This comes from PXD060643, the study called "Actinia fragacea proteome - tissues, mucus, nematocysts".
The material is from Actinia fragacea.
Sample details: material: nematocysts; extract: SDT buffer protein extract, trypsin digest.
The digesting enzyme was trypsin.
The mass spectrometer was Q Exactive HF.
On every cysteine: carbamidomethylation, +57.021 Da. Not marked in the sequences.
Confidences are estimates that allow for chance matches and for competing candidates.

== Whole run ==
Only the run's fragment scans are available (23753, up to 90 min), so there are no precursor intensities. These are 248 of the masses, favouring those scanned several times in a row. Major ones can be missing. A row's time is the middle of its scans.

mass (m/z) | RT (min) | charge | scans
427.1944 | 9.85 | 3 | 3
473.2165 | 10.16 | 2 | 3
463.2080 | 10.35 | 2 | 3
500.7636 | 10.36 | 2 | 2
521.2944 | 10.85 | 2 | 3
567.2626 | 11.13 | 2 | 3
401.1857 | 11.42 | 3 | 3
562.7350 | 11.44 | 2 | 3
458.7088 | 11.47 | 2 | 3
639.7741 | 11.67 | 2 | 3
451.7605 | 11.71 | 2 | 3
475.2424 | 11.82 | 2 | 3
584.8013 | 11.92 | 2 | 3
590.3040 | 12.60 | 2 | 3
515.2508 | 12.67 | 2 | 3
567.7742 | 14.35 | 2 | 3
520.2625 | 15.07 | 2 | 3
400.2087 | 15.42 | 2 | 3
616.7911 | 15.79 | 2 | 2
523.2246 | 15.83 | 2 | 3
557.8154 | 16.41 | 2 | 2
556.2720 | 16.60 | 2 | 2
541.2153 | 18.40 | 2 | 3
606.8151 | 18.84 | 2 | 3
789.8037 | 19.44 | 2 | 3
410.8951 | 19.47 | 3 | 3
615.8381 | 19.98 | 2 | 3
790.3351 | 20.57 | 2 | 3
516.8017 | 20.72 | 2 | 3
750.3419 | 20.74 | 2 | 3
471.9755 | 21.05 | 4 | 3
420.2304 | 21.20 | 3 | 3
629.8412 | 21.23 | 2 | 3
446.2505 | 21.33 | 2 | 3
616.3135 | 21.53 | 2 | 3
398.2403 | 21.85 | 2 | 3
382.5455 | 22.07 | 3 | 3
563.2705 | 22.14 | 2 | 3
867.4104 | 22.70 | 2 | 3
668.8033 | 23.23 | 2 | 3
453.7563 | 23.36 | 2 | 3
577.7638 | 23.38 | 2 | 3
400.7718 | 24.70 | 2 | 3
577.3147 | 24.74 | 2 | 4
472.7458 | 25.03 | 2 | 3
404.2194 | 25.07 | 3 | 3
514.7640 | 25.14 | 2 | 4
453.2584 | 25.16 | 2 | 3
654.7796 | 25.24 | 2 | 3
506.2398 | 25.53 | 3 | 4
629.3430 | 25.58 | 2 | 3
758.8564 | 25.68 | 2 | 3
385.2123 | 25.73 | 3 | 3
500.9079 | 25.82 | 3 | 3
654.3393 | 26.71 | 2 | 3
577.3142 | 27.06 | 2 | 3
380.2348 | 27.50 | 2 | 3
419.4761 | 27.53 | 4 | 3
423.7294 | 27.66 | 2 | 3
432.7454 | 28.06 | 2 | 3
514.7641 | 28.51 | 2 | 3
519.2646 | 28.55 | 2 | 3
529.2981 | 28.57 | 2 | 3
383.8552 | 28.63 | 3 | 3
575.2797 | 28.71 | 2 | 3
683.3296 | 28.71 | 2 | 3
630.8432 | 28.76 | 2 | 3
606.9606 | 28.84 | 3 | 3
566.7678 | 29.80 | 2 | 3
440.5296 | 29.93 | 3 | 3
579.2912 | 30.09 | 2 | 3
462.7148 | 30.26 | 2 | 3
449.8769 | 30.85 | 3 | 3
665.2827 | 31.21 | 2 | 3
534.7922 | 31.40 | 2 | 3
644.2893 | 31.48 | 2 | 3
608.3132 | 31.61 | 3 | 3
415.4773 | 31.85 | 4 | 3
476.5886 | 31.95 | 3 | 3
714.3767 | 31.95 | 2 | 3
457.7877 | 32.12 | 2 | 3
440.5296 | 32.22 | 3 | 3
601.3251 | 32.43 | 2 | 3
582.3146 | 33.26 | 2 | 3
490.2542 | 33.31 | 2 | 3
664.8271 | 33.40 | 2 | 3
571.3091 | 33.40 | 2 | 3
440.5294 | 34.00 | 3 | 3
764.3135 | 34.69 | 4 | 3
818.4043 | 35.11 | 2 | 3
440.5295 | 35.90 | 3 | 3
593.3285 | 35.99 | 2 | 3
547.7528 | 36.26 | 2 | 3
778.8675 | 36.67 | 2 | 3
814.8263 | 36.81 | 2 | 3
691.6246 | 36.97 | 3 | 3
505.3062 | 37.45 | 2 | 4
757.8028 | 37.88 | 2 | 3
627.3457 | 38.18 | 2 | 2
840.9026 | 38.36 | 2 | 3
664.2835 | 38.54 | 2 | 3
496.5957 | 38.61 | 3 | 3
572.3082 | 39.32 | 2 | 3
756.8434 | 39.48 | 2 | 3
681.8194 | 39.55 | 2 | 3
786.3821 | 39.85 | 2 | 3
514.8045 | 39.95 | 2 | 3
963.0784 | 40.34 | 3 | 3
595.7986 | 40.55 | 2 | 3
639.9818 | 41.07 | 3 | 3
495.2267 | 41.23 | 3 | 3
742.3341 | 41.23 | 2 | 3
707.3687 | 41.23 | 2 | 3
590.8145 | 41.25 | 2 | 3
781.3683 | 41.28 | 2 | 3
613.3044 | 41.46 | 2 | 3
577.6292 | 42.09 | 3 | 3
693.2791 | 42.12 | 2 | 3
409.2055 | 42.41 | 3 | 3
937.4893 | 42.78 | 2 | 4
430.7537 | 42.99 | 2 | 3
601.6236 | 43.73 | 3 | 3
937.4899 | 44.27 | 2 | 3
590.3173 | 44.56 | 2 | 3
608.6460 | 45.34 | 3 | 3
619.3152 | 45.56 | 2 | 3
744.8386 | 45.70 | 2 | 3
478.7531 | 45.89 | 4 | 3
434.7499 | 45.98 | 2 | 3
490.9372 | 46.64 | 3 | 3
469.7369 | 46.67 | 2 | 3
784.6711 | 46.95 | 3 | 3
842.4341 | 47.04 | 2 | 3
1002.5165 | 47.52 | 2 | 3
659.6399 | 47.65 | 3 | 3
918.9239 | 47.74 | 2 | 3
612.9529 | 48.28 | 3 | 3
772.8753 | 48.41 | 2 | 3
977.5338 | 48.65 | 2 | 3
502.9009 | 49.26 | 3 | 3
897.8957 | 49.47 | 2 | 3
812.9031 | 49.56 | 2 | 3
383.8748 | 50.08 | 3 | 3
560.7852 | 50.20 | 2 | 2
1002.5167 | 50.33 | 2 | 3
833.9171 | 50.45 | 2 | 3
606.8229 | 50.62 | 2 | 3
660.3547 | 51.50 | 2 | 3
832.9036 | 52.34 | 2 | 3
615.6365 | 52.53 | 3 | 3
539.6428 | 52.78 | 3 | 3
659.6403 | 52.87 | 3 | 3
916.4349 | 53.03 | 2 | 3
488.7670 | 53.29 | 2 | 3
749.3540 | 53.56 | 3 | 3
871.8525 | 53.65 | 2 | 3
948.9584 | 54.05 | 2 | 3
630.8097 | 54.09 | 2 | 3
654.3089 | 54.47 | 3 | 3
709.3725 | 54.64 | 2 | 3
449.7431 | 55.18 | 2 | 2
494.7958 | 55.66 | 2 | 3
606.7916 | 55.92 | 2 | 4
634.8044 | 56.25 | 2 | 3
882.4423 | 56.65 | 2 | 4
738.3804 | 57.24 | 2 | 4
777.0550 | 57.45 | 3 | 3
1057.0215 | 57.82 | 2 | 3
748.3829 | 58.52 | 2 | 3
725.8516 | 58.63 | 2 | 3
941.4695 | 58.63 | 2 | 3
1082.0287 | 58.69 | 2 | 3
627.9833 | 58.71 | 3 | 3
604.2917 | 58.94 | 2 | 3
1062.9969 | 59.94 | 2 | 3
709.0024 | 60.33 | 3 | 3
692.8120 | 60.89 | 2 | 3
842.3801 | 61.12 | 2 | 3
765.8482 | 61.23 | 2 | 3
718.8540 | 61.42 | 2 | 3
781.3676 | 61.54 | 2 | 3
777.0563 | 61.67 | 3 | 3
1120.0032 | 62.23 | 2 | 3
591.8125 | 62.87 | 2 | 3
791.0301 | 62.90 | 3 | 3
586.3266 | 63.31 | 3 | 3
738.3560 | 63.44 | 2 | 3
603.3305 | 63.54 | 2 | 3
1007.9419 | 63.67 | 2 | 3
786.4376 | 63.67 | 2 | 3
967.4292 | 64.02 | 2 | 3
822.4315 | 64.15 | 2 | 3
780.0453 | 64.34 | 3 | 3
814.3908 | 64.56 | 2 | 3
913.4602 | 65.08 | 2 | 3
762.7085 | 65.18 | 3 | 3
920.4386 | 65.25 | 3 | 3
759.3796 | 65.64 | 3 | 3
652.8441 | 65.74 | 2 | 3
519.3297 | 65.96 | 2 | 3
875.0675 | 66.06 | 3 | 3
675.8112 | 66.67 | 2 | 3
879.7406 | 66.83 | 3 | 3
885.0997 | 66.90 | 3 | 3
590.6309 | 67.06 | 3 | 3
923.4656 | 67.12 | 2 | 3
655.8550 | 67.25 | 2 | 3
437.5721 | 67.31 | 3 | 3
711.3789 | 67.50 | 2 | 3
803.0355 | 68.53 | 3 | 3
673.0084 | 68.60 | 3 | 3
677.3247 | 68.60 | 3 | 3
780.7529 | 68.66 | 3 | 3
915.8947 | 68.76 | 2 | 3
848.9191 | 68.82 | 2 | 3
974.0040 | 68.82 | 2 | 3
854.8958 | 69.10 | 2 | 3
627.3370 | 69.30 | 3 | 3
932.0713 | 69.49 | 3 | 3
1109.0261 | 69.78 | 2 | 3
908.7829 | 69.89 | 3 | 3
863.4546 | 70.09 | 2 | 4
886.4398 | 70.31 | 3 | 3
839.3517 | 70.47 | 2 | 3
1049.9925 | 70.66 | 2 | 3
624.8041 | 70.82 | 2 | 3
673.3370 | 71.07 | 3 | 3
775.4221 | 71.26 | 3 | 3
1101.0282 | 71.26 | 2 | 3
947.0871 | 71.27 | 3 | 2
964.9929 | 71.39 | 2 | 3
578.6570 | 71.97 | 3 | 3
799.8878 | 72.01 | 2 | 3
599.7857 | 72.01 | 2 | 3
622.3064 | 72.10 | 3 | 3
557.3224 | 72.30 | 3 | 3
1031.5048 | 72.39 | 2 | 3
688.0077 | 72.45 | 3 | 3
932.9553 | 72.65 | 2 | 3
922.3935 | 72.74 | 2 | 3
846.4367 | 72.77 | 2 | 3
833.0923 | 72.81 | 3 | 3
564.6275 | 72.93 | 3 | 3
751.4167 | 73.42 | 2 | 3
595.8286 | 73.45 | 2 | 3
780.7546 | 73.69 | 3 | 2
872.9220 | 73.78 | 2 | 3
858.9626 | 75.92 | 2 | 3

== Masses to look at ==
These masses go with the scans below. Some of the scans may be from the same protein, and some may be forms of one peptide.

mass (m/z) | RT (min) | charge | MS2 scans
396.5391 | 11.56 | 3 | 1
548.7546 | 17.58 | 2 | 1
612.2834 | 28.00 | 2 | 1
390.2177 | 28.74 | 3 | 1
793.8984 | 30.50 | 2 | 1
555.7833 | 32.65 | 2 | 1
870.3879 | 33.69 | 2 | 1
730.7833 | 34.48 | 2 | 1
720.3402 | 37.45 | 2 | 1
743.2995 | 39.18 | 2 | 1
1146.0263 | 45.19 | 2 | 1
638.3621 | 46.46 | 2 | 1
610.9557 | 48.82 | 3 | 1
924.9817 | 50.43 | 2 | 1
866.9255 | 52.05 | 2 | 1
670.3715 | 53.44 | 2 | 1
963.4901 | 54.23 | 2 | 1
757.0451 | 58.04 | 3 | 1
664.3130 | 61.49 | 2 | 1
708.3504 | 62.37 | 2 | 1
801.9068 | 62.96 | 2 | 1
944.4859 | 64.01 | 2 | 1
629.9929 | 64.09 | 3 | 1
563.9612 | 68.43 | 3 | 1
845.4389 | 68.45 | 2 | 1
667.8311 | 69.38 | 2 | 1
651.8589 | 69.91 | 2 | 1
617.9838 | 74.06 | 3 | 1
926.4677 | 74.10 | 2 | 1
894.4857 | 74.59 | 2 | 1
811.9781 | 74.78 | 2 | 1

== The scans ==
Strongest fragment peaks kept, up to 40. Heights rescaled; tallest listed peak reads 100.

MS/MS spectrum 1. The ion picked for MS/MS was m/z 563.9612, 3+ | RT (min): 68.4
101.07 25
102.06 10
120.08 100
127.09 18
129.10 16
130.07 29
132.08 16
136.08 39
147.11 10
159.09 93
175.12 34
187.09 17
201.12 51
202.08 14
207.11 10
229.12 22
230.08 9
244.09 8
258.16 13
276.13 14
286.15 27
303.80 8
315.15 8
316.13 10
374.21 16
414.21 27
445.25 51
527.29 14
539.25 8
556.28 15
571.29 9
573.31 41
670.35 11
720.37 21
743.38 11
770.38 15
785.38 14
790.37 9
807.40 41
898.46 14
Fragment annotation: y(1) +R = 175.12, y(3) +AQ = 374.21, y(4) +A = 445.25, y(5) +Q = 573.31, y(6) +F = 720.37, y(7) +S = 807.40, b(2) +VW = 286.15, b(3) +Q = 414.21, b(4) +L = 527.29, b(6) +QD = 770.38, y(5)-NH3 = 556.28, y(7)-NH3 = 790.37, a(2) = 258.16, int. LS = 201.12, int. QD = 244.09, int. FQ = 276.13, int. WQ = 315.15, immonium Q = 101.07, immonium F = 120.08, immonium W = 159.09
Matches: {"VWQLQDLSFQAAQR": "99%"}
Probably mixed in: DLIDVGGFYK (2+, m/z 563.79): y(1) = 147.11, b(2) = 229.12, y(5) = 571.29, y(6) = 670.35, y(7) = 785.38, y(8) = 898.46

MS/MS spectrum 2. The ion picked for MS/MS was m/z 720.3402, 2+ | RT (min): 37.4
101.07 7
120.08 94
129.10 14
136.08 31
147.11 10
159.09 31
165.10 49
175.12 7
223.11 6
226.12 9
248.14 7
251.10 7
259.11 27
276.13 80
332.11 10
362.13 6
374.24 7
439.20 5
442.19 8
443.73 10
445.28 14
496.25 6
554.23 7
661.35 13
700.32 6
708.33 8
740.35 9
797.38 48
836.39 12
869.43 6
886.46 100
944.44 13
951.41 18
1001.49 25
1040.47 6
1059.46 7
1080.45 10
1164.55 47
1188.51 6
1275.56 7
Fragment annotation: y(1) +K = 147.11, y(3) +NI = 374.24, y(4) +A = 445.28, y(6) +TD = 661.35, y(8) +PQ = 886.46, y(8)²⁺ = 443.73, y(9) +D = 1001.49, y(10) +Y = 1164.55, b(2) +FQ = 276.13, b(3) +Y = 439.20, b(4) +D = 554.23, y(1)-H2O = 129.10, y(8)-NH3 = 869.43, b(2)-NH3 = 259.11, b(11)-H2O = 1275.56, a(2) = 248.14, int. PQ = 226.12, int. DPQT = 442.19, immonium Q = 101.07, immonium F = 120.08, immonium Y = 136.08
Matches: {"FQYDPQTDANIK": "90%"}

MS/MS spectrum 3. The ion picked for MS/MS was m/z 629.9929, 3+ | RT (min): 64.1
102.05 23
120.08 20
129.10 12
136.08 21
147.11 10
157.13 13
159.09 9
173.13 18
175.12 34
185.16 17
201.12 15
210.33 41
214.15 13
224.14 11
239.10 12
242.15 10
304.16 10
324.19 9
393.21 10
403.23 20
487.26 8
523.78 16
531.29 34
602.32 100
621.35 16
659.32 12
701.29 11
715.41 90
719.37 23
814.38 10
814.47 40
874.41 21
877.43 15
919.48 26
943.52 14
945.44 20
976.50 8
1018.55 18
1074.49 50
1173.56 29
Fragment annotation: y(1) +R = 175.12, y(2) +E = 304.16, y(3) +V = 403.23, y(4) +Q = 531.29, y(5) +A = 602.32, y(6) +L = 715.41, y(7) +V = 814.47, y(8) +E = 943.52, b(6) = 659.32, b(8) +TN = 874.41, b(9) +A = 945.44, b(10) +E = 1074.49, b(11) +V = 1173.56, immonium E = 102.05, immonium Y = 136.08
Matches: {"IPYPGMTNAEVLAQVER": "99%"}

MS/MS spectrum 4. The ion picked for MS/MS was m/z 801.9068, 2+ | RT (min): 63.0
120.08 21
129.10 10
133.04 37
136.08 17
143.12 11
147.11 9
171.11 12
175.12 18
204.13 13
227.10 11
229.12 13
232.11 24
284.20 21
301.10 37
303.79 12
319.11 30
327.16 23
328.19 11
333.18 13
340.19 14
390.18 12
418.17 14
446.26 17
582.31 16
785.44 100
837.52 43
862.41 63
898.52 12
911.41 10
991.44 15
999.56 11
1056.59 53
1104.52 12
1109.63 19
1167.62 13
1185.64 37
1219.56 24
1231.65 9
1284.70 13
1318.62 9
Fragment annotation: y(1) +K = 147.11, y(2) +G = 204.13, y(3) +E = 333.18, y(4) +L = 446.26, y(7) +PEL = 785.44, y(8) +I = 898.52, y(9) +T = 999.56, y(10) +G = 1056.59, y(11) +E = 1185.64, y(12) +V = 1284.70, b(3) +GTC = 319.11, b(4) +V = 418.17, y(1)-H2O = 129.10, y(11)-H2O = 1167.62, b(3)-H2O = 301.10, a(4) = 390.18, int. PE = 227.10, int. VE = 229.12, int. IPE = 340.19, int. PELLE = 582.31, immonium C(cam) = 133.04
Matches: {"GTCVEGTIPELLEGK": "99%"}

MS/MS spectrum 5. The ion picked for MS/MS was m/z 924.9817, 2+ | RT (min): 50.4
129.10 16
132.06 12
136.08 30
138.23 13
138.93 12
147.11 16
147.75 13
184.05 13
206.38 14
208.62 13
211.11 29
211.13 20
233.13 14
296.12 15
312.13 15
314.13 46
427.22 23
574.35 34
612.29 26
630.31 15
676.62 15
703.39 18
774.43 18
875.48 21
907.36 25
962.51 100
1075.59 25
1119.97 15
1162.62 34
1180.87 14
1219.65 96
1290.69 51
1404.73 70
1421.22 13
Fragment annotation: y(1) +K = 147.11, y(6) = 574.35, y(7) +E = 703.39, y(8) +A = 774.43, y(9) +T = 875.48, y(10) +S = 962.51, y(11) +I = 1075.59, y(12) +S = 1162.62, y(13) +G = 1219.65, y(14) +A = 1290.69, y(15) +N = 1404.73, b(6) = 630.31, y(1)-H2O = 129.10, b(3)-H2O = 314.13, b(4)-H2O = 427.22, b(6)-H2O = 612.29
Matches: {"ETTLNAGSISTAEGSALVK": "99%"}

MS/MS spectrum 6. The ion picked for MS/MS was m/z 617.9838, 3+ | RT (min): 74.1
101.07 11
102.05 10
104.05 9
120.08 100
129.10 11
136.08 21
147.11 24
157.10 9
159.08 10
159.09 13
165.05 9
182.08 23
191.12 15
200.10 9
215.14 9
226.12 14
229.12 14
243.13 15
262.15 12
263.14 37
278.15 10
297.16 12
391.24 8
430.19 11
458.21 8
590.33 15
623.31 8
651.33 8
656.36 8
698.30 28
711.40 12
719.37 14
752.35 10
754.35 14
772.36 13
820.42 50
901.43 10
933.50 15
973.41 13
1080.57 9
Fragment annotation: y(1) +K = 147.11, y(2) +M = 278.15, y(3) +I = 391.24, y(5) +AQ = 590.33, y(6) +E = 719.37, y(7) +T = 820.42, y(8) +L = 933.50, y(9) +F = 1080.57, b(2) +VG = 157.10, b(8) = 772.36, b(5)-H2O = 458.21, b(8)-H2O = 754.35, b(9)-H2O = 901.43, a(2) = 129.10, int. GT = 159.08, int. QA = 200.10, int. LT = 215.14, int. PQ = 226.12, int. PQA = 297.16, int. TEAQ = 430.19, immonium Q = 101.07, immonium E = 102.05, immonium M = 104.05, immonium F = 120.08
Matches: {"VGTMSPQAFLTEAQIMK": "99%"}

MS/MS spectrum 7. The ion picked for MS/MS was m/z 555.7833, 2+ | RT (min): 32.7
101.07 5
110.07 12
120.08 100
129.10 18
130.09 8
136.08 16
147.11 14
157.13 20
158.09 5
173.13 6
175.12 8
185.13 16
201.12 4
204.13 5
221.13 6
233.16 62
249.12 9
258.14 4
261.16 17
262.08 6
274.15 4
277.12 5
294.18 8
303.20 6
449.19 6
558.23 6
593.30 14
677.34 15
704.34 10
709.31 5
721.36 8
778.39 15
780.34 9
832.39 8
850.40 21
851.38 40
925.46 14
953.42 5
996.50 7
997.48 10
Fragment annotation: y(1) +K = 147.11, y(5) = 593.30, y(6) +Q = 721.36, y(7) +E = 850.40, y(8) +F = 997.48, b(2) +LF = 261.16, y(1)-H2O = 129.10, y(1)-NH3 = 130.09, y(2)-NH3 = 258.14, y(6)-NH3 = 704.34, y(7)-H2O = 832.39, a(2) = 233.16, int. FE-CO = 249.12, int. FE = 277.12, immonium Q = 101.07, immonium F = 120.08
Matches: {"LFEQGNFQK": "99%"}

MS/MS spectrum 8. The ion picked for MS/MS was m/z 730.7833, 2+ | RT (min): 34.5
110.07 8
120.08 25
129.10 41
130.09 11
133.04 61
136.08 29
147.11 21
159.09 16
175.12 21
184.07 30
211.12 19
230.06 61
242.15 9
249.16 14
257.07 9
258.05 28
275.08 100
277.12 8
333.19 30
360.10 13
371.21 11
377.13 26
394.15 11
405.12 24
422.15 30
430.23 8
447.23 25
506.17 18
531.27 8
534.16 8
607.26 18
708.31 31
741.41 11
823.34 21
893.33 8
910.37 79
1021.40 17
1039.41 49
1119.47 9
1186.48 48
Fragment annotation: no ion series assigned
Matches: none found

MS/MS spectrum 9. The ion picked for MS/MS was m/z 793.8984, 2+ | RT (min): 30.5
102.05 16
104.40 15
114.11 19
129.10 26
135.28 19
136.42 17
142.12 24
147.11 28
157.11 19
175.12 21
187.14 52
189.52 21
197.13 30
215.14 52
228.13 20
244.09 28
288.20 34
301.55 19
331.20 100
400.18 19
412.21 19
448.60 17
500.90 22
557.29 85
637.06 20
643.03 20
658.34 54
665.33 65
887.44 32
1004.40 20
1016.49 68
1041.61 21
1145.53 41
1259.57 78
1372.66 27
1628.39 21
Fragment annotation: y(1) +K = 147.11, y(3) +PS = 331.20, y(5) +PE = 557.29, y(6) +T = 658.34, y(8) +TQ = 887.44, y(9) +E = 1016.49, y(10) +E = 1145.53, y(11) +N = 1259.57, y(12) +I = 1372.66, b(2) +IT = 215.14, y(1)-H2O = 129.10, b(2)-H2O = 197.13, a(2) = 187.14, int. IN = 228.13, int. NE = 244.09, immonium E = 102.05
Matches: {"ITINEETQTPEPSK": "99%"}

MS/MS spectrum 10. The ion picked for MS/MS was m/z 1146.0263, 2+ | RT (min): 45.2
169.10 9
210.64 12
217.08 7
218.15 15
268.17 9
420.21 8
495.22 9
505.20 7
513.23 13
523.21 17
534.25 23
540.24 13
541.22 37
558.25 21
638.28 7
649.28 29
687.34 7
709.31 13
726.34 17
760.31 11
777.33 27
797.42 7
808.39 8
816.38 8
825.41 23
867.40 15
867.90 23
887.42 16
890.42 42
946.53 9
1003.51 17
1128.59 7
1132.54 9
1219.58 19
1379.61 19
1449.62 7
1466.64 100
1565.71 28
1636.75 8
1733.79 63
Fragment annotation: no ion series assigned
Matches: unidentified

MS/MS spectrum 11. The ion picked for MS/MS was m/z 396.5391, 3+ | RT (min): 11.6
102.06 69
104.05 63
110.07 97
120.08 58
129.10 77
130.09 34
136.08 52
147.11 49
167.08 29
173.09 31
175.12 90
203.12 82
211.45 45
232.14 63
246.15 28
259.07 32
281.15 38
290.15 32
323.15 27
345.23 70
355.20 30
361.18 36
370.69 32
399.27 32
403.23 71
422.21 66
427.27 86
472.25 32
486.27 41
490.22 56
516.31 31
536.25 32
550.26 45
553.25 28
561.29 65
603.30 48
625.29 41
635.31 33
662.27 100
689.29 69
Fragment annotation: y(1) +R = 175.12, y(2) +G = 232.14, y(3) +E = 361.18, y(4) +E = 490.22, y(6) +GD = 662.27, b(4) = 427.27, a(4) = 399.27, immonium E = 102.06
Matches: {"KINAVGDEEGR": "99%"}

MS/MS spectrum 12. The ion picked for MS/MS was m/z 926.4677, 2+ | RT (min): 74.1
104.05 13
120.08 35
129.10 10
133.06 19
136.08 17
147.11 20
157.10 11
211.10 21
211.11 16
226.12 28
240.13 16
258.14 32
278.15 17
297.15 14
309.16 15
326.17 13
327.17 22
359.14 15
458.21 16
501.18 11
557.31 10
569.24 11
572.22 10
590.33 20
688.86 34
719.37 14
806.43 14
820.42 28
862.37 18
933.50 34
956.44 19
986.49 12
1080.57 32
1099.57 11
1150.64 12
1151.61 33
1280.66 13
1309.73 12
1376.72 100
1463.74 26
The same neutral mass as scan 6, at another charge and at about the same time. The peaks in common include that scan's b(2), y(1), y(2), y(5), y(6), y(7), y(8) and y(9).
Fragment annotation: y(1) +K = 147.11, y(2) +M = 278.15, y(5) +AQI = 590.33, y(6) +E = 719.37, y(7) +T = 820.42, y(8) +L = 933.50, y(9) +F = 1080.57, y(10) +A = 1151.61, y(12) +PQ = 1376.72, y(12)²⁺ = 688.86, y(13) +S = 1463.74, b(2) +VG = 157.10, b(3) +T = 258.14, b(3)-H2O = 240.13, b(5)-H2O = 458.21, a(2) = 129.10, int. PQ = 226.12, int. PQA = 297.15, int. PQAFL = 557.31, immonium M = 104.05, immonium F = 120.08
Matches: {"VGTMSPQAFLTEAQIMK": "99%"}

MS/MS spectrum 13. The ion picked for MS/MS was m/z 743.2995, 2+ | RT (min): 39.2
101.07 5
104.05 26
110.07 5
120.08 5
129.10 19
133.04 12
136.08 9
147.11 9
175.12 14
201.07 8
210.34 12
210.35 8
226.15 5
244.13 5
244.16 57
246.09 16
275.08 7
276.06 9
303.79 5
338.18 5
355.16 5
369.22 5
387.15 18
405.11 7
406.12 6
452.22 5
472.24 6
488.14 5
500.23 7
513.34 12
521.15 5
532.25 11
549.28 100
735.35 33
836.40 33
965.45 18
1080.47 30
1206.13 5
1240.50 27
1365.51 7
Fragment annotation: y(1) +R = 175.12, y(2) +Y = 338.18, y(3) +N = 452.22, y(4) +P = 549.28, y(5) +W = 735.35, y(6) +T = 836.40, y(7) +E = 965.45, y(8) +D = 1080.47, y(9) +C = 1240.50, b(2) +MN = 246.09, b(3) +C = 406.12, b(4) +D = 521.15, y(4)-NH3 = 532.25, int. NC = 275.08, int. CD = 276.06, int. CDE = 405.11, immonium M = 104.05, immonium C(cam) = 133.04, immonium Y = 136.08
Matches: {"MNCDETWPNYR": "99%"}

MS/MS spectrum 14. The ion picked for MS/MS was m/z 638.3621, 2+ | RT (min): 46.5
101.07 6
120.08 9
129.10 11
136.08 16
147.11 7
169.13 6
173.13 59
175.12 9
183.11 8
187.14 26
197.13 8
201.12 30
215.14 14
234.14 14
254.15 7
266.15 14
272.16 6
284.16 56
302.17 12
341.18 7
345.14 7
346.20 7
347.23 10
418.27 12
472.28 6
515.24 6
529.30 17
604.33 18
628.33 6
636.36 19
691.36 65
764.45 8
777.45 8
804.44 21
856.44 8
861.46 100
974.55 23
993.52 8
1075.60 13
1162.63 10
Fragment annotation: y(1) +K = 147.11, y(2) +S = 234.14, y(3) +L = 347.23, y(4) +A = 418.27, y(6) +GE = 604.33, y(7) +S = 691.36, y(8) +I = 804.44, y(9) +G = 861.46, y(10) +L = 974.55, y(11) +T = 1075.60, y(12) +S = 1162.63, b(2) +LS = 201.12, b(3) +T = 302.17, b(5) +LG = 472.28, y(1)-H2O = 129.10, y(5)-H2O = 529.30, b(2)-H2O = 183.11, b(3)-H2O = 284.16, a(2) = 173.13, int. TL-CO = 187.14, int. TL-H2O = 197.13, int. TL = 215.14, int. TLG-H2O = 254.15, int. TLG = 272.16, int. SGEA = 345.14
Matches: {"LSTLGISGEALSK": "99%"}

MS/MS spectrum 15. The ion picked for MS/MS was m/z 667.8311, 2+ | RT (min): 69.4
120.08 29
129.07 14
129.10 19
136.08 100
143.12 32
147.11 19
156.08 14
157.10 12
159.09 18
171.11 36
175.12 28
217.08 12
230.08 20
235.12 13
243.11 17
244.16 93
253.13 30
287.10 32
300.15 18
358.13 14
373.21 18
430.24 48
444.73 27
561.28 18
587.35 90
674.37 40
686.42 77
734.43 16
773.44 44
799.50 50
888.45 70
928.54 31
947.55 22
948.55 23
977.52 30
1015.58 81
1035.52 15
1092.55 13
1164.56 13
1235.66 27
Fragment annotation: y(1) +K = 147.11, y(2) +P = 244.16, y(3) +W = 430.24, y(4) +M = 561.28, y(5) +L = 674.37, y(6) +V = 773.44, y(8) +GF = 977.52, y(9) +D = 1092.55, b(2) +AG = 129.07, b(3) +N = 243.11, b(4) +D = 358.13, y(1)-H2O = 129.10, int. GND = 287.10, immonium F = 120.08, immonium W = 159.09
Matches: {"AGNDGFVLMWPK": "99%"}

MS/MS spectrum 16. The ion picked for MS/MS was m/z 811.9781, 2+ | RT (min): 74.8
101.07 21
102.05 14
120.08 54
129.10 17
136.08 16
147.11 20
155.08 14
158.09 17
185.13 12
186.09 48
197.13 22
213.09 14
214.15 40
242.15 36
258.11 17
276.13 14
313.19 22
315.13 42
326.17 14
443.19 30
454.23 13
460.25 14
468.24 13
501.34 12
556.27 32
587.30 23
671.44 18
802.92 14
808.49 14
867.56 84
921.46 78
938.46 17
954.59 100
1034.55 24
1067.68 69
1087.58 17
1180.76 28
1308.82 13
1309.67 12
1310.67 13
Fragment annotation: y(1) +K = 147.11, y(4) +QLL = 501.34, y(6) +GL = 671.44, y(8) +PV = 867.56, y(9) +S = 954.59, y(10) +L = 1067.68, y(11) +L = 1180.76, y(12) +Q = 1308.82, b(2) +NA = 186.09, b(3) +E = 315.13, b(4) +Q = 443.19, b(5) +L = 556.27, y(1)-H2O = 129.10, a(2) = 158.09, int. PV = 197.13, int. QL-CO = 214.15, int. QL = 242.15, int. EQ = 258.11, immonium Q = 101.07, immonium E = 102.05
Matches: {"NAEQLLSPVGLQLLK": "99%"}

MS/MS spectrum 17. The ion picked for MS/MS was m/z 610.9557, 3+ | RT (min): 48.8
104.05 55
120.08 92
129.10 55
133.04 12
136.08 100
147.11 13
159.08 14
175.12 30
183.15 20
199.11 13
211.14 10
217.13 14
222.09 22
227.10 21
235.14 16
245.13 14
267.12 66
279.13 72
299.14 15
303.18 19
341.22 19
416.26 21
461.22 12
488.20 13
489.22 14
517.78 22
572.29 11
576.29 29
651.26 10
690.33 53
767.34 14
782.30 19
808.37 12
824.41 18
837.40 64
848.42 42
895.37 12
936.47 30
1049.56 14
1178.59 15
Fragment annotation: y(1) +R = 175.12, y(2) +Q = 303.18, y(3) +I = 416.26, y(4) +C = 576.29, y(5) +N = 690.33, y(6) +F = 837.40, y(7) +V = 936.47, y(8) +I = 1049.56, y(9) +E = 1178.59, b(6) = 782.30, b(8)-NH3²⁺ = 489.22, a(2) = 267.12, int. DDKE = 488.20, immonium M = 104.05, immonium F = 120.08, immonium C(cam) = 133.04, immonium Y = 136.08
Matches: {"MYDDKEIVFNCIQR": "99%"}

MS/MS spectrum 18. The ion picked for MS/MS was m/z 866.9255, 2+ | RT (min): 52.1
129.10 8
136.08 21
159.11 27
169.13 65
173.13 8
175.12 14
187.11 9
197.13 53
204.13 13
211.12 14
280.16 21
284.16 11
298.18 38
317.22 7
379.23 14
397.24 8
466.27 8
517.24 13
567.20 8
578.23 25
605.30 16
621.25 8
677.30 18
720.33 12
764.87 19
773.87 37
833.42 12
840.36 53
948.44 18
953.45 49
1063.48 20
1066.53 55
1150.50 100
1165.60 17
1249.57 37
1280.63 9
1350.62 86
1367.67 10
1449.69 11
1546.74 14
Fragment annotation: y(2) +GK = 204.13, y(3) +L = 317.22, y(5) +CQ = 605.30, y(6) +D = 720.33, y(7) +L = 833.42, y(8) +D = 948.44, y(9) +D = 1063.48, y(10) +S = 1150.50, y(11) +V = 1249.57, y(12) +T = 1350.62, y(13) +V = 1449.69, y(14) +P = 1546.74, y(14)²⁺ = 773.87, b(2) +SV = 187.11, b(3) +P = 284.16, y(1)-H2O = 129.10, y(14)-H2O²⁺ = 764.87, b(5)-H2O = 466.27, a(2) = 159.11, int. VP-CO = 169.13, int. VP = 197.13, int. PVT-H2O = 280.16, int. PVT = 298.18, int. VPVT = 397.24
Matches: {"SVPVTVSDDLDCQLGK": "99%"}
Probably mixed in: YSNSDVIIYVGCGER (2+, m/z 866.40): y(1) = 175.12, b(5) = 567.20, y(5) = 578.23, y(6) = 677.30, y(7) = 840.36, y(8) = 953.45, y(9) = 1066.53, y(10) = 1165.60, y(11) = 1280.63, y(12) = 1367.67

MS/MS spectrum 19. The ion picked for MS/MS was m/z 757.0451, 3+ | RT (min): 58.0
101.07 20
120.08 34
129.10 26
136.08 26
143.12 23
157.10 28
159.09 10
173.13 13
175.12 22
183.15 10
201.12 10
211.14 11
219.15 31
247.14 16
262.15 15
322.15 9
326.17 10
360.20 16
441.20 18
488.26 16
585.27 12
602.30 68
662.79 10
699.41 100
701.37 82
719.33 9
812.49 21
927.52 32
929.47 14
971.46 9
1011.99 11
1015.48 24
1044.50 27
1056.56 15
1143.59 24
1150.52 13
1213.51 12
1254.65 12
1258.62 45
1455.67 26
Fragment annotation: y(1) +R = 175.12, y(3) +GQ = 360.20, y(4) +Q = 488.26, y(5) +N = 602.30, y(6) +V = 701.37, y(8) +DI = 929.47, y(9) +D = 1044.50, y(11) +PL = 1254.65, y(18)²⁺ = 1011.99, b(2) +VF = 247.14, b(9) = 1015.48, b(13) = 1455.67, y(5)-NH3 = 585.27, b(13)-H2O²⁺ = 719.33, a(2) = 219.15, int. IS-CO = 173.13, int. PL-CO = 183.15, int. IS = 201.12, int. PL = 211.14, int. PLD = 326.17, int. PLDD = 441.20, immonium Q = 101.07, immonium F = 120.08
Matches: {"VFNTISHDTPLDDIVNQGQR": "99%"}

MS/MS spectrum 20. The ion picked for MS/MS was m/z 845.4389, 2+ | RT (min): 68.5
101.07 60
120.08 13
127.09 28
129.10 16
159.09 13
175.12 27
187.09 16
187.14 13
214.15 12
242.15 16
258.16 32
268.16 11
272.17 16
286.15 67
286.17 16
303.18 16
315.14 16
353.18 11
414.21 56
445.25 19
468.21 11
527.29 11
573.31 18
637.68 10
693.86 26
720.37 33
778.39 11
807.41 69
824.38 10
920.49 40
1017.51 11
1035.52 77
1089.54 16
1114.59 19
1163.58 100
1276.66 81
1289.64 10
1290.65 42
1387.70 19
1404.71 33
Same neutral mass as scan 1, in a different charge state and at about the same time. Recurring here: scan 1's b(2), b(3), b(4), y(1), y(4), y(5), y(6) and y(7).
Fragment annotation: y(1) +R = 175.12, y(2) +Q = 303.18, y(4) +AA = 445.25, y(5) +Q = 573.31, y(6) +F = 720.37, y(7) +S = 807.41, y(8) +L = 920.49, y(9) +D = 1035.52, y(10) +Q = 1163.58, y(11) +L = 1276.66, y(12) +Q = 1404.71, b(2) +VW = 286.15, b(3) +Q = 414.21, b(4) +L = 527.29, b(12) = 1387.70, y(9)-H2O = 1017.51, y(12)-H2O²⁺ = 693.86, a(2) = 258.16, int. QL-CO = 214.15, int. QL = 242.15, int. WQ = 315.14, immonium Q = 101.07, immonium F = 120.08, immonium W = 159.09
Matches: {"VWQLQDLSFQAAQR": "99%"}

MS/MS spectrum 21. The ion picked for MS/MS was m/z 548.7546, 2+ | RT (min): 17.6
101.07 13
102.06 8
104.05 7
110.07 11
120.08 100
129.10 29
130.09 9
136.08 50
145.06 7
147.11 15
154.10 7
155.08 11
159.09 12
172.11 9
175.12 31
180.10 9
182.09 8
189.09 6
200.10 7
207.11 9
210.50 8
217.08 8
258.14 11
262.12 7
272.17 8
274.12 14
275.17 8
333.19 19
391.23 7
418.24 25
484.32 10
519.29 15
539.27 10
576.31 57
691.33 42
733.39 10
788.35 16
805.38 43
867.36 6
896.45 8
Fragment annotation: y(1) +R = 175.12, y(4) +GSV = 418.24, y(5) +T = 519.29, y(6) +G = 576.31, y(7) +D = 691.33, y(8) +N = 805.38, b(2) +GS = 145.06, y(8)-NH3 = 788.35, b(3)-H2O = 274.12, int. FN = 262.12, immonium F = 120.08
Matches: {"GSFNDGTGSVR": "99%"}

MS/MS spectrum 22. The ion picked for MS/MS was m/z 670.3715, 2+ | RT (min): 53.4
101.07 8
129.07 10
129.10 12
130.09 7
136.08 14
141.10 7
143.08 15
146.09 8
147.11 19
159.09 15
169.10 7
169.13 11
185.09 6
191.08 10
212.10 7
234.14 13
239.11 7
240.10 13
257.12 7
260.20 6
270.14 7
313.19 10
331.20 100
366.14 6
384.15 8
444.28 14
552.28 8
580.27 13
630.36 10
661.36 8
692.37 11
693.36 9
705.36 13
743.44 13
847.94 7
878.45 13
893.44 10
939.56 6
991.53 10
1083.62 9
Fragment annotation: y(1) +K = 147.11, y(2) +S = 234.14, y(3) +P = 331.20, y(4) +I = 444.28, y(5) +W = 630.36, y(6) +I = 743.44, y(8) +PV = 939.56, y(10) +SG = 1083.62, b(2) +QQ = 257.12, y(1)-H2O = 129.10, y(1)-NH3 = 130.09, y(3)-H2O = 313.19, b(2)-H2O = 239.11, b(2)-NH3 = 240.10, b(4)-NH3 = 384.15, b(6)-NH3 = 580.27, b(7)-H2O = 692.37, b(7)-NH3 = 693.36, b(8)-H2O = 878.45, b(9)-H2O = 991.53, a(1) = 101.07, precursor-H2O²⁺ = 661.36, int. PS = 185.09, immonium W = 159.09
Matches: {"QQSGPVIWIPSK": "99%"}

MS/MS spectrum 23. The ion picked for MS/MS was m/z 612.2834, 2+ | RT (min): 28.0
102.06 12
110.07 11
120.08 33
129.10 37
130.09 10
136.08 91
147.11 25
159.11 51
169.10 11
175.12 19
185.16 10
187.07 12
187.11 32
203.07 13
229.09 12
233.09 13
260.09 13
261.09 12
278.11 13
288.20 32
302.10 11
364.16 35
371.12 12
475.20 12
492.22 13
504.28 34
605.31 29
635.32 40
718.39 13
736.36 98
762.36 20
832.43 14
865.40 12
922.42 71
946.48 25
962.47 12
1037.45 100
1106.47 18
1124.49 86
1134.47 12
Fragment annotation: y(1) +R = 175.12, y(2) +L = 288.20, y(4) +SE = 504.28, y(5) +M = 635.32, y(6) +T = 736.36, y(7) +E = 865.40, y(8) +G = 922.42, y(9) +D = 1037.45, y(10) +S = 1124.49, b(2) +VS = 187.11, y(10)-H2O = 1106.47, b(2)-H2O = 169.10, a(2) = 159.11, int. GE = 187.07, int. SD = 203.07, int. SDG = 260.09, int. DGE = 302.10, immonium E = 102.06
Matches: {"VSDGETMSELR": "99%"}

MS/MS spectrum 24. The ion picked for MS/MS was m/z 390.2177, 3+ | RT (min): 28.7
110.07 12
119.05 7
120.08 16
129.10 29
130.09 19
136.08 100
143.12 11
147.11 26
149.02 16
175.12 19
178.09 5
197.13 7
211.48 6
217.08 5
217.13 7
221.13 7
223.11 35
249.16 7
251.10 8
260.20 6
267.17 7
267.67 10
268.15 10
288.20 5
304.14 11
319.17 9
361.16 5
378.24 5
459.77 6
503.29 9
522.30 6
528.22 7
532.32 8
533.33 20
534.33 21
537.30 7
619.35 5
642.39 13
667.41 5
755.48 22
Fragment annotation: y(1) +K = 147.11, y(2) +I = 260.20, y(5) +ERP = 642.39, y(6) +L = 755.48, y(6)²⁺ = 378.24, y(7)²⁺ +Y = 459.77, y(8)²⁺ +S = 503.29, b(2) +YS = 251.10, y(1)-H2O = 129.10, y(1)-NH3 = 130.09, a(2) = 223.11, immonium Y = 136.08
Matches: {"YSYLERPIK": "99%"}

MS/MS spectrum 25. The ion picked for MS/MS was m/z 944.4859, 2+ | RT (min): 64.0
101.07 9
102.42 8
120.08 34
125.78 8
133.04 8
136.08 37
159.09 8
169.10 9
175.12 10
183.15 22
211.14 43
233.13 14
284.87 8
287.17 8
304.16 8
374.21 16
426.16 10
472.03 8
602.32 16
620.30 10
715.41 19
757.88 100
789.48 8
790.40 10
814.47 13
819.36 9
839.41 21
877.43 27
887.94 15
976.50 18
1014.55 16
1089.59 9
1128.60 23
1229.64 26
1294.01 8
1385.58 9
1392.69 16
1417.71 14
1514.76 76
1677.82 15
The same neutral mass as scan 3, in a different charge state and at about the same time. Shared peaks include scan 3's y(1), y(2), y(5), y(6) and y(7).
Fragment annotation: y(1) +R = 175.12, y(2) +E = 304.16, y(5) +AQV = 602.32, y(6) +L = 715.41, y(7) +V = 814.47, y(9) +AE = 1014.55, y(10) +N = 1128.60, y(11) +T = 1229.64, y(13) +GM = 1417.71, y(14) +P = 1514.76, y(14)²⁺ = 757.88, y(15) +Y = 1677.82, y(15)²⁺ = 839.41, y(16)²⁺ +P = 887.94, b(2) +IP = 211.14, b(3) +Y = 374.21, a(2) = 183.15, immonium Q = 101.07, immonium Y = 136.08
Matches: {"IPYPGMTNAEVLAQVER": "99%"}

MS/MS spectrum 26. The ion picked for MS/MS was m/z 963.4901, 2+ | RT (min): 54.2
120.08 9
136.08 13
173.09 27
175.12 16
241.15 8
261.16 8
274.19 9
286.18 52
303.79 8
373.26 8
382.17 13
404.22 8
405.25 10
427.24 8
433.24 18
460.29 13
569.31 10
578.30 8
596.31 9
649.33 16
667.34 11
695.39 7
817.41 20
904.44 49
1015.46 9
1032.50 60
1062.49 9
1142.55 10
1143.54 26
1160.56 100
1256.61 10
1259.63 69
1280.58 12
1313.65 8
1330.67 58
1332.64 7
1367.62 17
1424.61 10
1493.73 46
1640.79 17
Fragment annotation: y(1) +R = 175.12, y(2) +V = 274.19, y(3) +V = 373.26, y(4) +S = 460.29, y(7) +NNE = 817.41, y(8) +S = 904.44, y(9) +Q = 1032.50, y(10) +Q = 1160.56, y(11) +V = 1259.63, y(12) +A = 1330.67, y(13) +Y = 1493.73, y(14) +F = 1640.79, b(2) +TA = 173.09, b(3) +L = 286.18, b(4) +F = 433.24, b(5) +Y = 596.31, b(6) +A = 667.34, y(10)-H2O = 1142.55, y(10)-NH3 = 1143.54, y(12)-NH3 = 1313.65, b(5)-H2O = 578.30, b(6)-H2O = 649.33, a(4) = 405.25, int. LF = 261.16, int. FYA = 382.17, immonium F = 120.08, immonium Y = 136.08
Matches: {"TALFYAVQQSNNESVVR": "99%"}

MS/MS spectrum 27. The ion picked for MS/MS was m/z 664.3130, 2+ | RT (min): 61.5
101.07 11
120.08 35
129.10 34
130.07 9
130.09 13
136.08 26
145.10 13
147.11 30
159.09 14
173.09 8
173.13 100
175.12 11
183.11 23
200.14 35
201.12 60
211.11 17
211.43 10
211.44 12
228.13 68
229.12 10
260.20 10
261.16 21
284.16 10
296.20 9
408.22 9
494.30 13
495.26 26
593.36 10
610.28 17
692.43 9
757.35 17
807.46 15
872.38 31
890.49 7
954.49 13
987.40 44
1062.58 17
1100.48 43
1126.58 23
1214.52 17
Fragment annotation: y(1) +K = 147.11, y(2) +N = 261.16, y(3) +F = 408.22, y(4) +S = 495.26, y(5) +D = 610.28, y(6) +F = 757.35, y(7) +D = 872.38, y(8) +D = 987.40, y(9) +L = 1100.48, y(10) +N = 1214.52, b(2) +IN = 228.13, y(1)-H2O = 129.10, y(1)-NH3 = 130.09, b(2)-NH3 = 211.11, a(2) = 200.14, int. LD-CO = 201.12, int. LD = 229.12, immonium F = 120.08
Matches: {"INLDDFDSFNK": "99%"}

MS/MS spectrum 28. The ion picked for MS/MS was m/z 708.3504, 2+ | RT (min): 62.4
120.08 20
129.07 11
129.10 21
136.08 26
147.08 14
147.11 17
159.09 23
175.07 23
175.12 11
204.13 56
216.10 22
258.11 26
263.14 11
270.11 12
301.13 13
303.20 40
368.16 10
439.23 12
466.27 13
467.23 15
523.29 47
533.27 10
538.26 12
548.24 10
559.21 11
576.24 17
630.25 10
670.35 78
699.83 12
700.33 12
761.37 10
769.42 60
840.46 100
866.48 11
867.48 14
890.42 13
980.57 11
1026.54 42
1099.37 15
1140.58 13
Fragment annotation: y(1) +K = 147.11, y(2) +G = 204.13, y(3) +V = 303.20, y(4) +Y = 466.27, y(5) +G = 523.29, y(6) +F = 670.35, y(7) +V = 769.42, y(8) +A = 840.46, y(9) +W = 1026.54, y(10) +N = 1140.58, b(2) +SS = 175.07, b(5) +TNW = 576.24, y(1)-H2O = 129.10, b(3)-H2O = 258.11, b(5)-NH3 = 559.21, b(6)-NH3 = 630.25, a(2) = 147.08, a(5) = 548.24, precursor-NH3²⁺ = 699.83, int. TN = 216.10, int. YV = 263.14, int. NW = 301.13, int. FGY = 368.16, int. VFGY = 467.23, immonium F = 120.08, immonium Y = 136.08, immonium W = 159.09, precursor-NH3²⁺ isotope = 700.33
Matches: {"SSTNWAVFGYVGK": "75%", "other": "25%"}

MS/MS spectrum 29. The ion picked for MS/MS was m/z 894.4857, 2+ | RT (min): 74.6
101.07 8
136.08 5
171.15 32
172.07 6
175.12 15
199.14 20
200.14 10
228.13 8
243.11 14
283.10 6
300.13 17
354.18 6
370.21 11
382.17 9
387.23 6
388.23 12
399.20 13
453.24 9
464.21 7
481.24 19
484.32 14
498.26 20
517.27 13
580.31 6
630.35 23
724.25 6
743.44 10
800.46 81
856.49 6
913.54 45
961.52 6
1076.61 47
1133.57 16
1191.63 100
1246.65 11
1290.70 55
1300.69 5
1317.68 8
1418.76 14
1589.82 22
Fragment annotation: y(1) +R = 175.12, y(3) +NV = 388.23, y(4) +E = 517.27, y(5) +L = 630.35, y(6) +L = 743.44, y(7) +G = 800.46, y(8) +L = 913.54, y(9) +Y = 1076.61, y(10) +D = 1191.63, y(11) +V = 1290.70, y(12) +Q = 1418.76, y(14) +GN = 1589.82, b(2) +VV = 199.14, b(4) +GN = 370.21, b(5) +Q = 498.26, b(5)-NH3 = 481.24, b(6)-NH3 = 580.31, a(2) = 171.15, int. GN = 172.07, int. QV-CO = 200.14, int. QV = 228.13, int. NQ = 243.11, int. GNQ = 300.13, int. VGNQ = 399.20, immonium Q = 101.07, immonium Y = 136.08
Matches: {"VVGNQVDYLGLLENVR": "99%"}

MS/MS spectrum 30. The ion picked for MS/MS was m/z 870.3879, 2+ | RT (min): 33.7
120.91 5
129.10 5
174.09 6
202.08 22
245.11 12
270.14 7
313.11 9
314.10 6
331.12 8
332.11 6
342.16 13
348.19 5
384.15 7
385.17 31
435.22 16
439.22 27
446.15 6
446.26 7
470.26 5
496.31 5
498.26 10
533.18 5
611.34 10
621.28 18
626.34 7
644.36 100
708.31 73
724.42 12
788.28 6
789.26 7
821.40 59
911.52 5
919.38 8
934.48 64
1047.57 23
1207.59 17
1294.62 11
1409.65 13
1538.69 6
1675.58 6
Fragment annotation: y(4) = 348.19, y(5) +S = 435.22, y(7) +GE = 621.28, y(8) +S = 708.31, y(9) +I = 821.40, y(10) +I = 934.48, y(11) +I = 1047.57, y(12) +C = 1207.59, y(13) +S = 1294.62, y(14) +D = 1409.65, y(15) +E = 1538.69, b(2) +NS = 202.08, b(3) +E = 331.12, b(4) +D = 446.15, b(5) +S = 533.18, b(8) +CII = 919.38, y(1)-H2O = 129.10, b(3)-H2O = 313.11, b(3)-NH3 = 314.10, b(7)-H2O = 788.28, b(7)-NH3 = 789.26, a(2) = 174.09, int. SED = 332.11
Matches: {"NSEDSCIIISGESGSGK": "99%"}

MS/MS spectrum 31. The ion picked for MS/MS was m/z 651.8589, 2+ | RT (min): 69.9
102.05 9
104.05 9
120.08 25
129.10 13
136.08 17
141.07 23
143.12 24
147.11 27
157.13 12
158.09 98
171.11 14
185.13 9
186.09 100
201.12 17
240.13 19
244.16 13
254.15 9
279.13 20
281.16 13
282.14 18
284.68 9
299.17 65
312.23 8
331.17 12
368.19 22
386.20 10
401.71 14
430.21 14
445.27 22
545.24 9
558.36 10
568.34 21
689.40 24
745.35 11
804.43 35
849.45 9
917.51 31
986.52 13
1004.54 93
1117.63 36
Fragment annotation: y(1) +K = 147.11, y(4) +NAI = 445.27, y(5) +L = 558.36, y(6) +M = 689.40, y(7) +D = 804.43, y(8) +L = 917.51, y(9) +S = 1004.54, y(10) +L = 1117.63, b(2) +NA = 186.09, b(3) +L = 299.17, b(4) +S = 386.20, b(7) +LDM = 745.35, y(1)-H2O = 129.10, y(9)-H2O = 986.52, b(3)-H2O = 281.16, b(3)-NH3 = 282.14, b(4)-H2O = 368.19, a(2) = 158.09, int. AL-CO = 157.13, int. AL = 185.13, int. LS = 201.12, int. MLNA = 430.21, immonium M = 104.05
Matches: {"NALSLDMLNAIK": "99%"}

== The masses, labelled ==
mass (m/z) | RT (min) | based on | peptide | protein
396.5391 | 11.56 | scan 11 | KINAVGDEEGR | Disks large homolog 1-like isoform X1 (A0A6P8HAY6)
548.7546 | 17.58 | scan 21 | GSFNDGTGSVR | Disks large homolog 1-like isoform X1 (A0A6P8HAY6)
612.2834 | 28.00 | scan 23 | VSDGETMSELR | Ubiquitin carboxyl-terminal hydrolase (A0A6P8HTE0)
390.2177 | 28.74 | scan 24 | YSYLERPIK | Ubiquitin carboxyl-terminal hydrolase (A0A6P8HTE0)
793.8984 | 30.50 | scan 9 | ITINEETQTPEPSK | Ribosomal RNA-processing protein 43 (A0A6P8HE68)
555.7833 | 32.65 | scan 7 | LFEQGNFQK | Uncharacterized protein LOC116287130 isoform X1 (A0A6P8HAV6)
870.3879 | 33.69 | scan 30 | NSEDSCIIISGESGSGK | Unconventional myosin-Id-like (A0A6P8J2Y0)
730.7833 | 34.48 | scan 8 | unknown | -
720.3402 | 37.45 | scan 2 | FQYDPQTDANIK | Ubiquitin carboxyl-terminal hydrolase (A0A6P8HTE0)
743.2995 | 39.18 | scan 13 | MNCDETWPNYR | Unconventional myosin-Id-like (A0A6P8J2Y0)
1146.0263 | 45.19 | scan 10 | unknown | -
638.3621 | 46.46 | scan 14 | LSTLGISGEALSK | UDP-glucose:glycoprotein glucosyltransferase 1-like (A0A6P8H9U8)
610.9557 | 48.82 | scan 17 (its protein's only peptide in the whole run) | MYDDKEIVFNCIQR | Glutathione S-transferase 3, mitochondrial (A0A6P8IMW3) (rests on one peptide)
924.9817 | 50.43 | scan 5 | ETTLNAGSISTAEGSALVK | Ribosomal RNA-processing protein 43 (A0A6P8HE68)
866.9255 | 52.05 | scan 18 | SVPVTVSDDLDCQLGK | Unconventional myosin-Id-like (A0A6P8J2Y0)
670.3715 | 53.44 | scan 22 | QQSGPVIWIPSK | Disks large homolog 1-like isoform X1 (A0A6P8HAY6)
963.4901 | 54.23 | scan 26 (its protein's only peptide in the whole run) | TALFYAVQQSNNESVVR | Uncharacterized protein LOC116304123 (A0A6P8IR93) (rests on one peptide)
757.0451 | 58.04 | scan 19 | VFNTISHDTPLDDIVNQGQR | Ubiquitin carboxyl-terminal hydrolase (A0A6P8HTE0)
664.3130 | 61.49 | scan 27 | INLDDFDSFNK | UDP-glucose:glycoprotein glucosyltransferase 1-like (A0A6P8H9U8)
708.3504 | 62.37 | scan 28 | SSTNWAVFGYVGK (uncertain) | -
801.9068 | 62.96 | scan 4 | GTCVEGTIPELLEGK | Ubiquitin carboxyl-terminal hydrolase (A0A6P8HTE0)
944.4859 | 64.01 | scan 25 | IPYPGMTNAEVLAQVER | Tyrosine-protein kinase (A0A6P8HPA2)
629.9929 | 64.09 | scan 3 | IPYPGMTNAEVLAQVER | Tyrosine-protein kinase (A0A6P8HPA2)
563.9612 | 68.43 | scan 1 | VWQLQDLSFQAAQR | UDP-glucose:glycoprotein glucosyltransferase 1-like (A0A6P8H9U8)
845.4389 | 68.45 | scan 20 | VWQLQDLSFQAAQR | UDP-glucose:glycoprotein glucosyltransferase 1-like (A0A6P8H9U8)
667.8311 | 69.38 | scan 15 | AGNDGFVLMWPK | Unconventional myosin-Id-like (A0A6P8J2Y0)
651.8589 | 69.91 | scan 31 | NALSLDMLNAIK | Enoyl-CoA hydratase domain-containing protein 3, mitochondrial (A0A6P8H669)
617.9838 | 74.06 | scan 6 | VGTMSPQAFLTEAQIMK | Tyrosine-protein kinase (A0A6P8HPA2)
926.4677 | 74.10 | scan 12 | VGTMSPQAFLTEAQIMK | Tyrosine-protein kinase (A0A6P8HPA2)
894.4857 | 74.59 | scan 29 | VVGNQVDYLGLLENVR | Unconventional myosin-Id-like (A0A6P8J2Y0)
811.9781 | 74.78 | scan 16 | NAEQLLSPVGLQLLK | UDP-glucose:glycoprotein glucosyltransferase 1-like (A0A6P8H9U8)

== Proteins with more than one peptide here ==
- Scans 1, 14, 16, 20 and 27: 4 peptides of UDP-glucose:glycoprotein glucosyltransferase 1-like (LOC116286819, A0A6P8H9U8, Actinia tenebrosa). These scans cover residues 87-101, 301-314, 404-416 and 698-708 of its 1546 residues.
- Scans 2, 4, 19, 23 and 24: 5 peptides of Ubiquitin carboxyl-terminal hydrolase (LOC116292686, A0A6P8HTE0, Actinia tenebrosa). These scans cover residues 140-154, 236-247, 769-788, 830-840 and 913-921 of its 924 residues.
- Scans 3, 6, 12 and 25: 2 peptides of Tyrosine-protein kinase (LOC116293579, A0A6P8HPA2, Actinia tenebrosa). These scans cover residues 293-309 and 456-472 of its 527 residues.
- Scans 5 and 9: 2 peptides of Ribosomal RNA-processing protein 43 (LOC116288307, A0A6P8HE68, Actinia tenebrosa). These scans cover residues 33-51 and 167-180 of its 274 residues.
- Scans 11, 21 and 22: 3 peptides of Disks large homolog 1-like isoform X1 (LOC116289964, A0A6P8HAY6, Actinia tenebrosa). These scans cover residues 583-593, 625-635 and 880-891 of its 894 residues.
- Scans 13, 15, 18, 29 and 30: 5 peptides of Unconventional myosin-Id-like (LOC116307808, A0A6P8J2Y0, Actinia tenebrosa). These scans cover residues 92-108, 605-620, 641-651, 950-965 and 986-997 of its 1005 residues.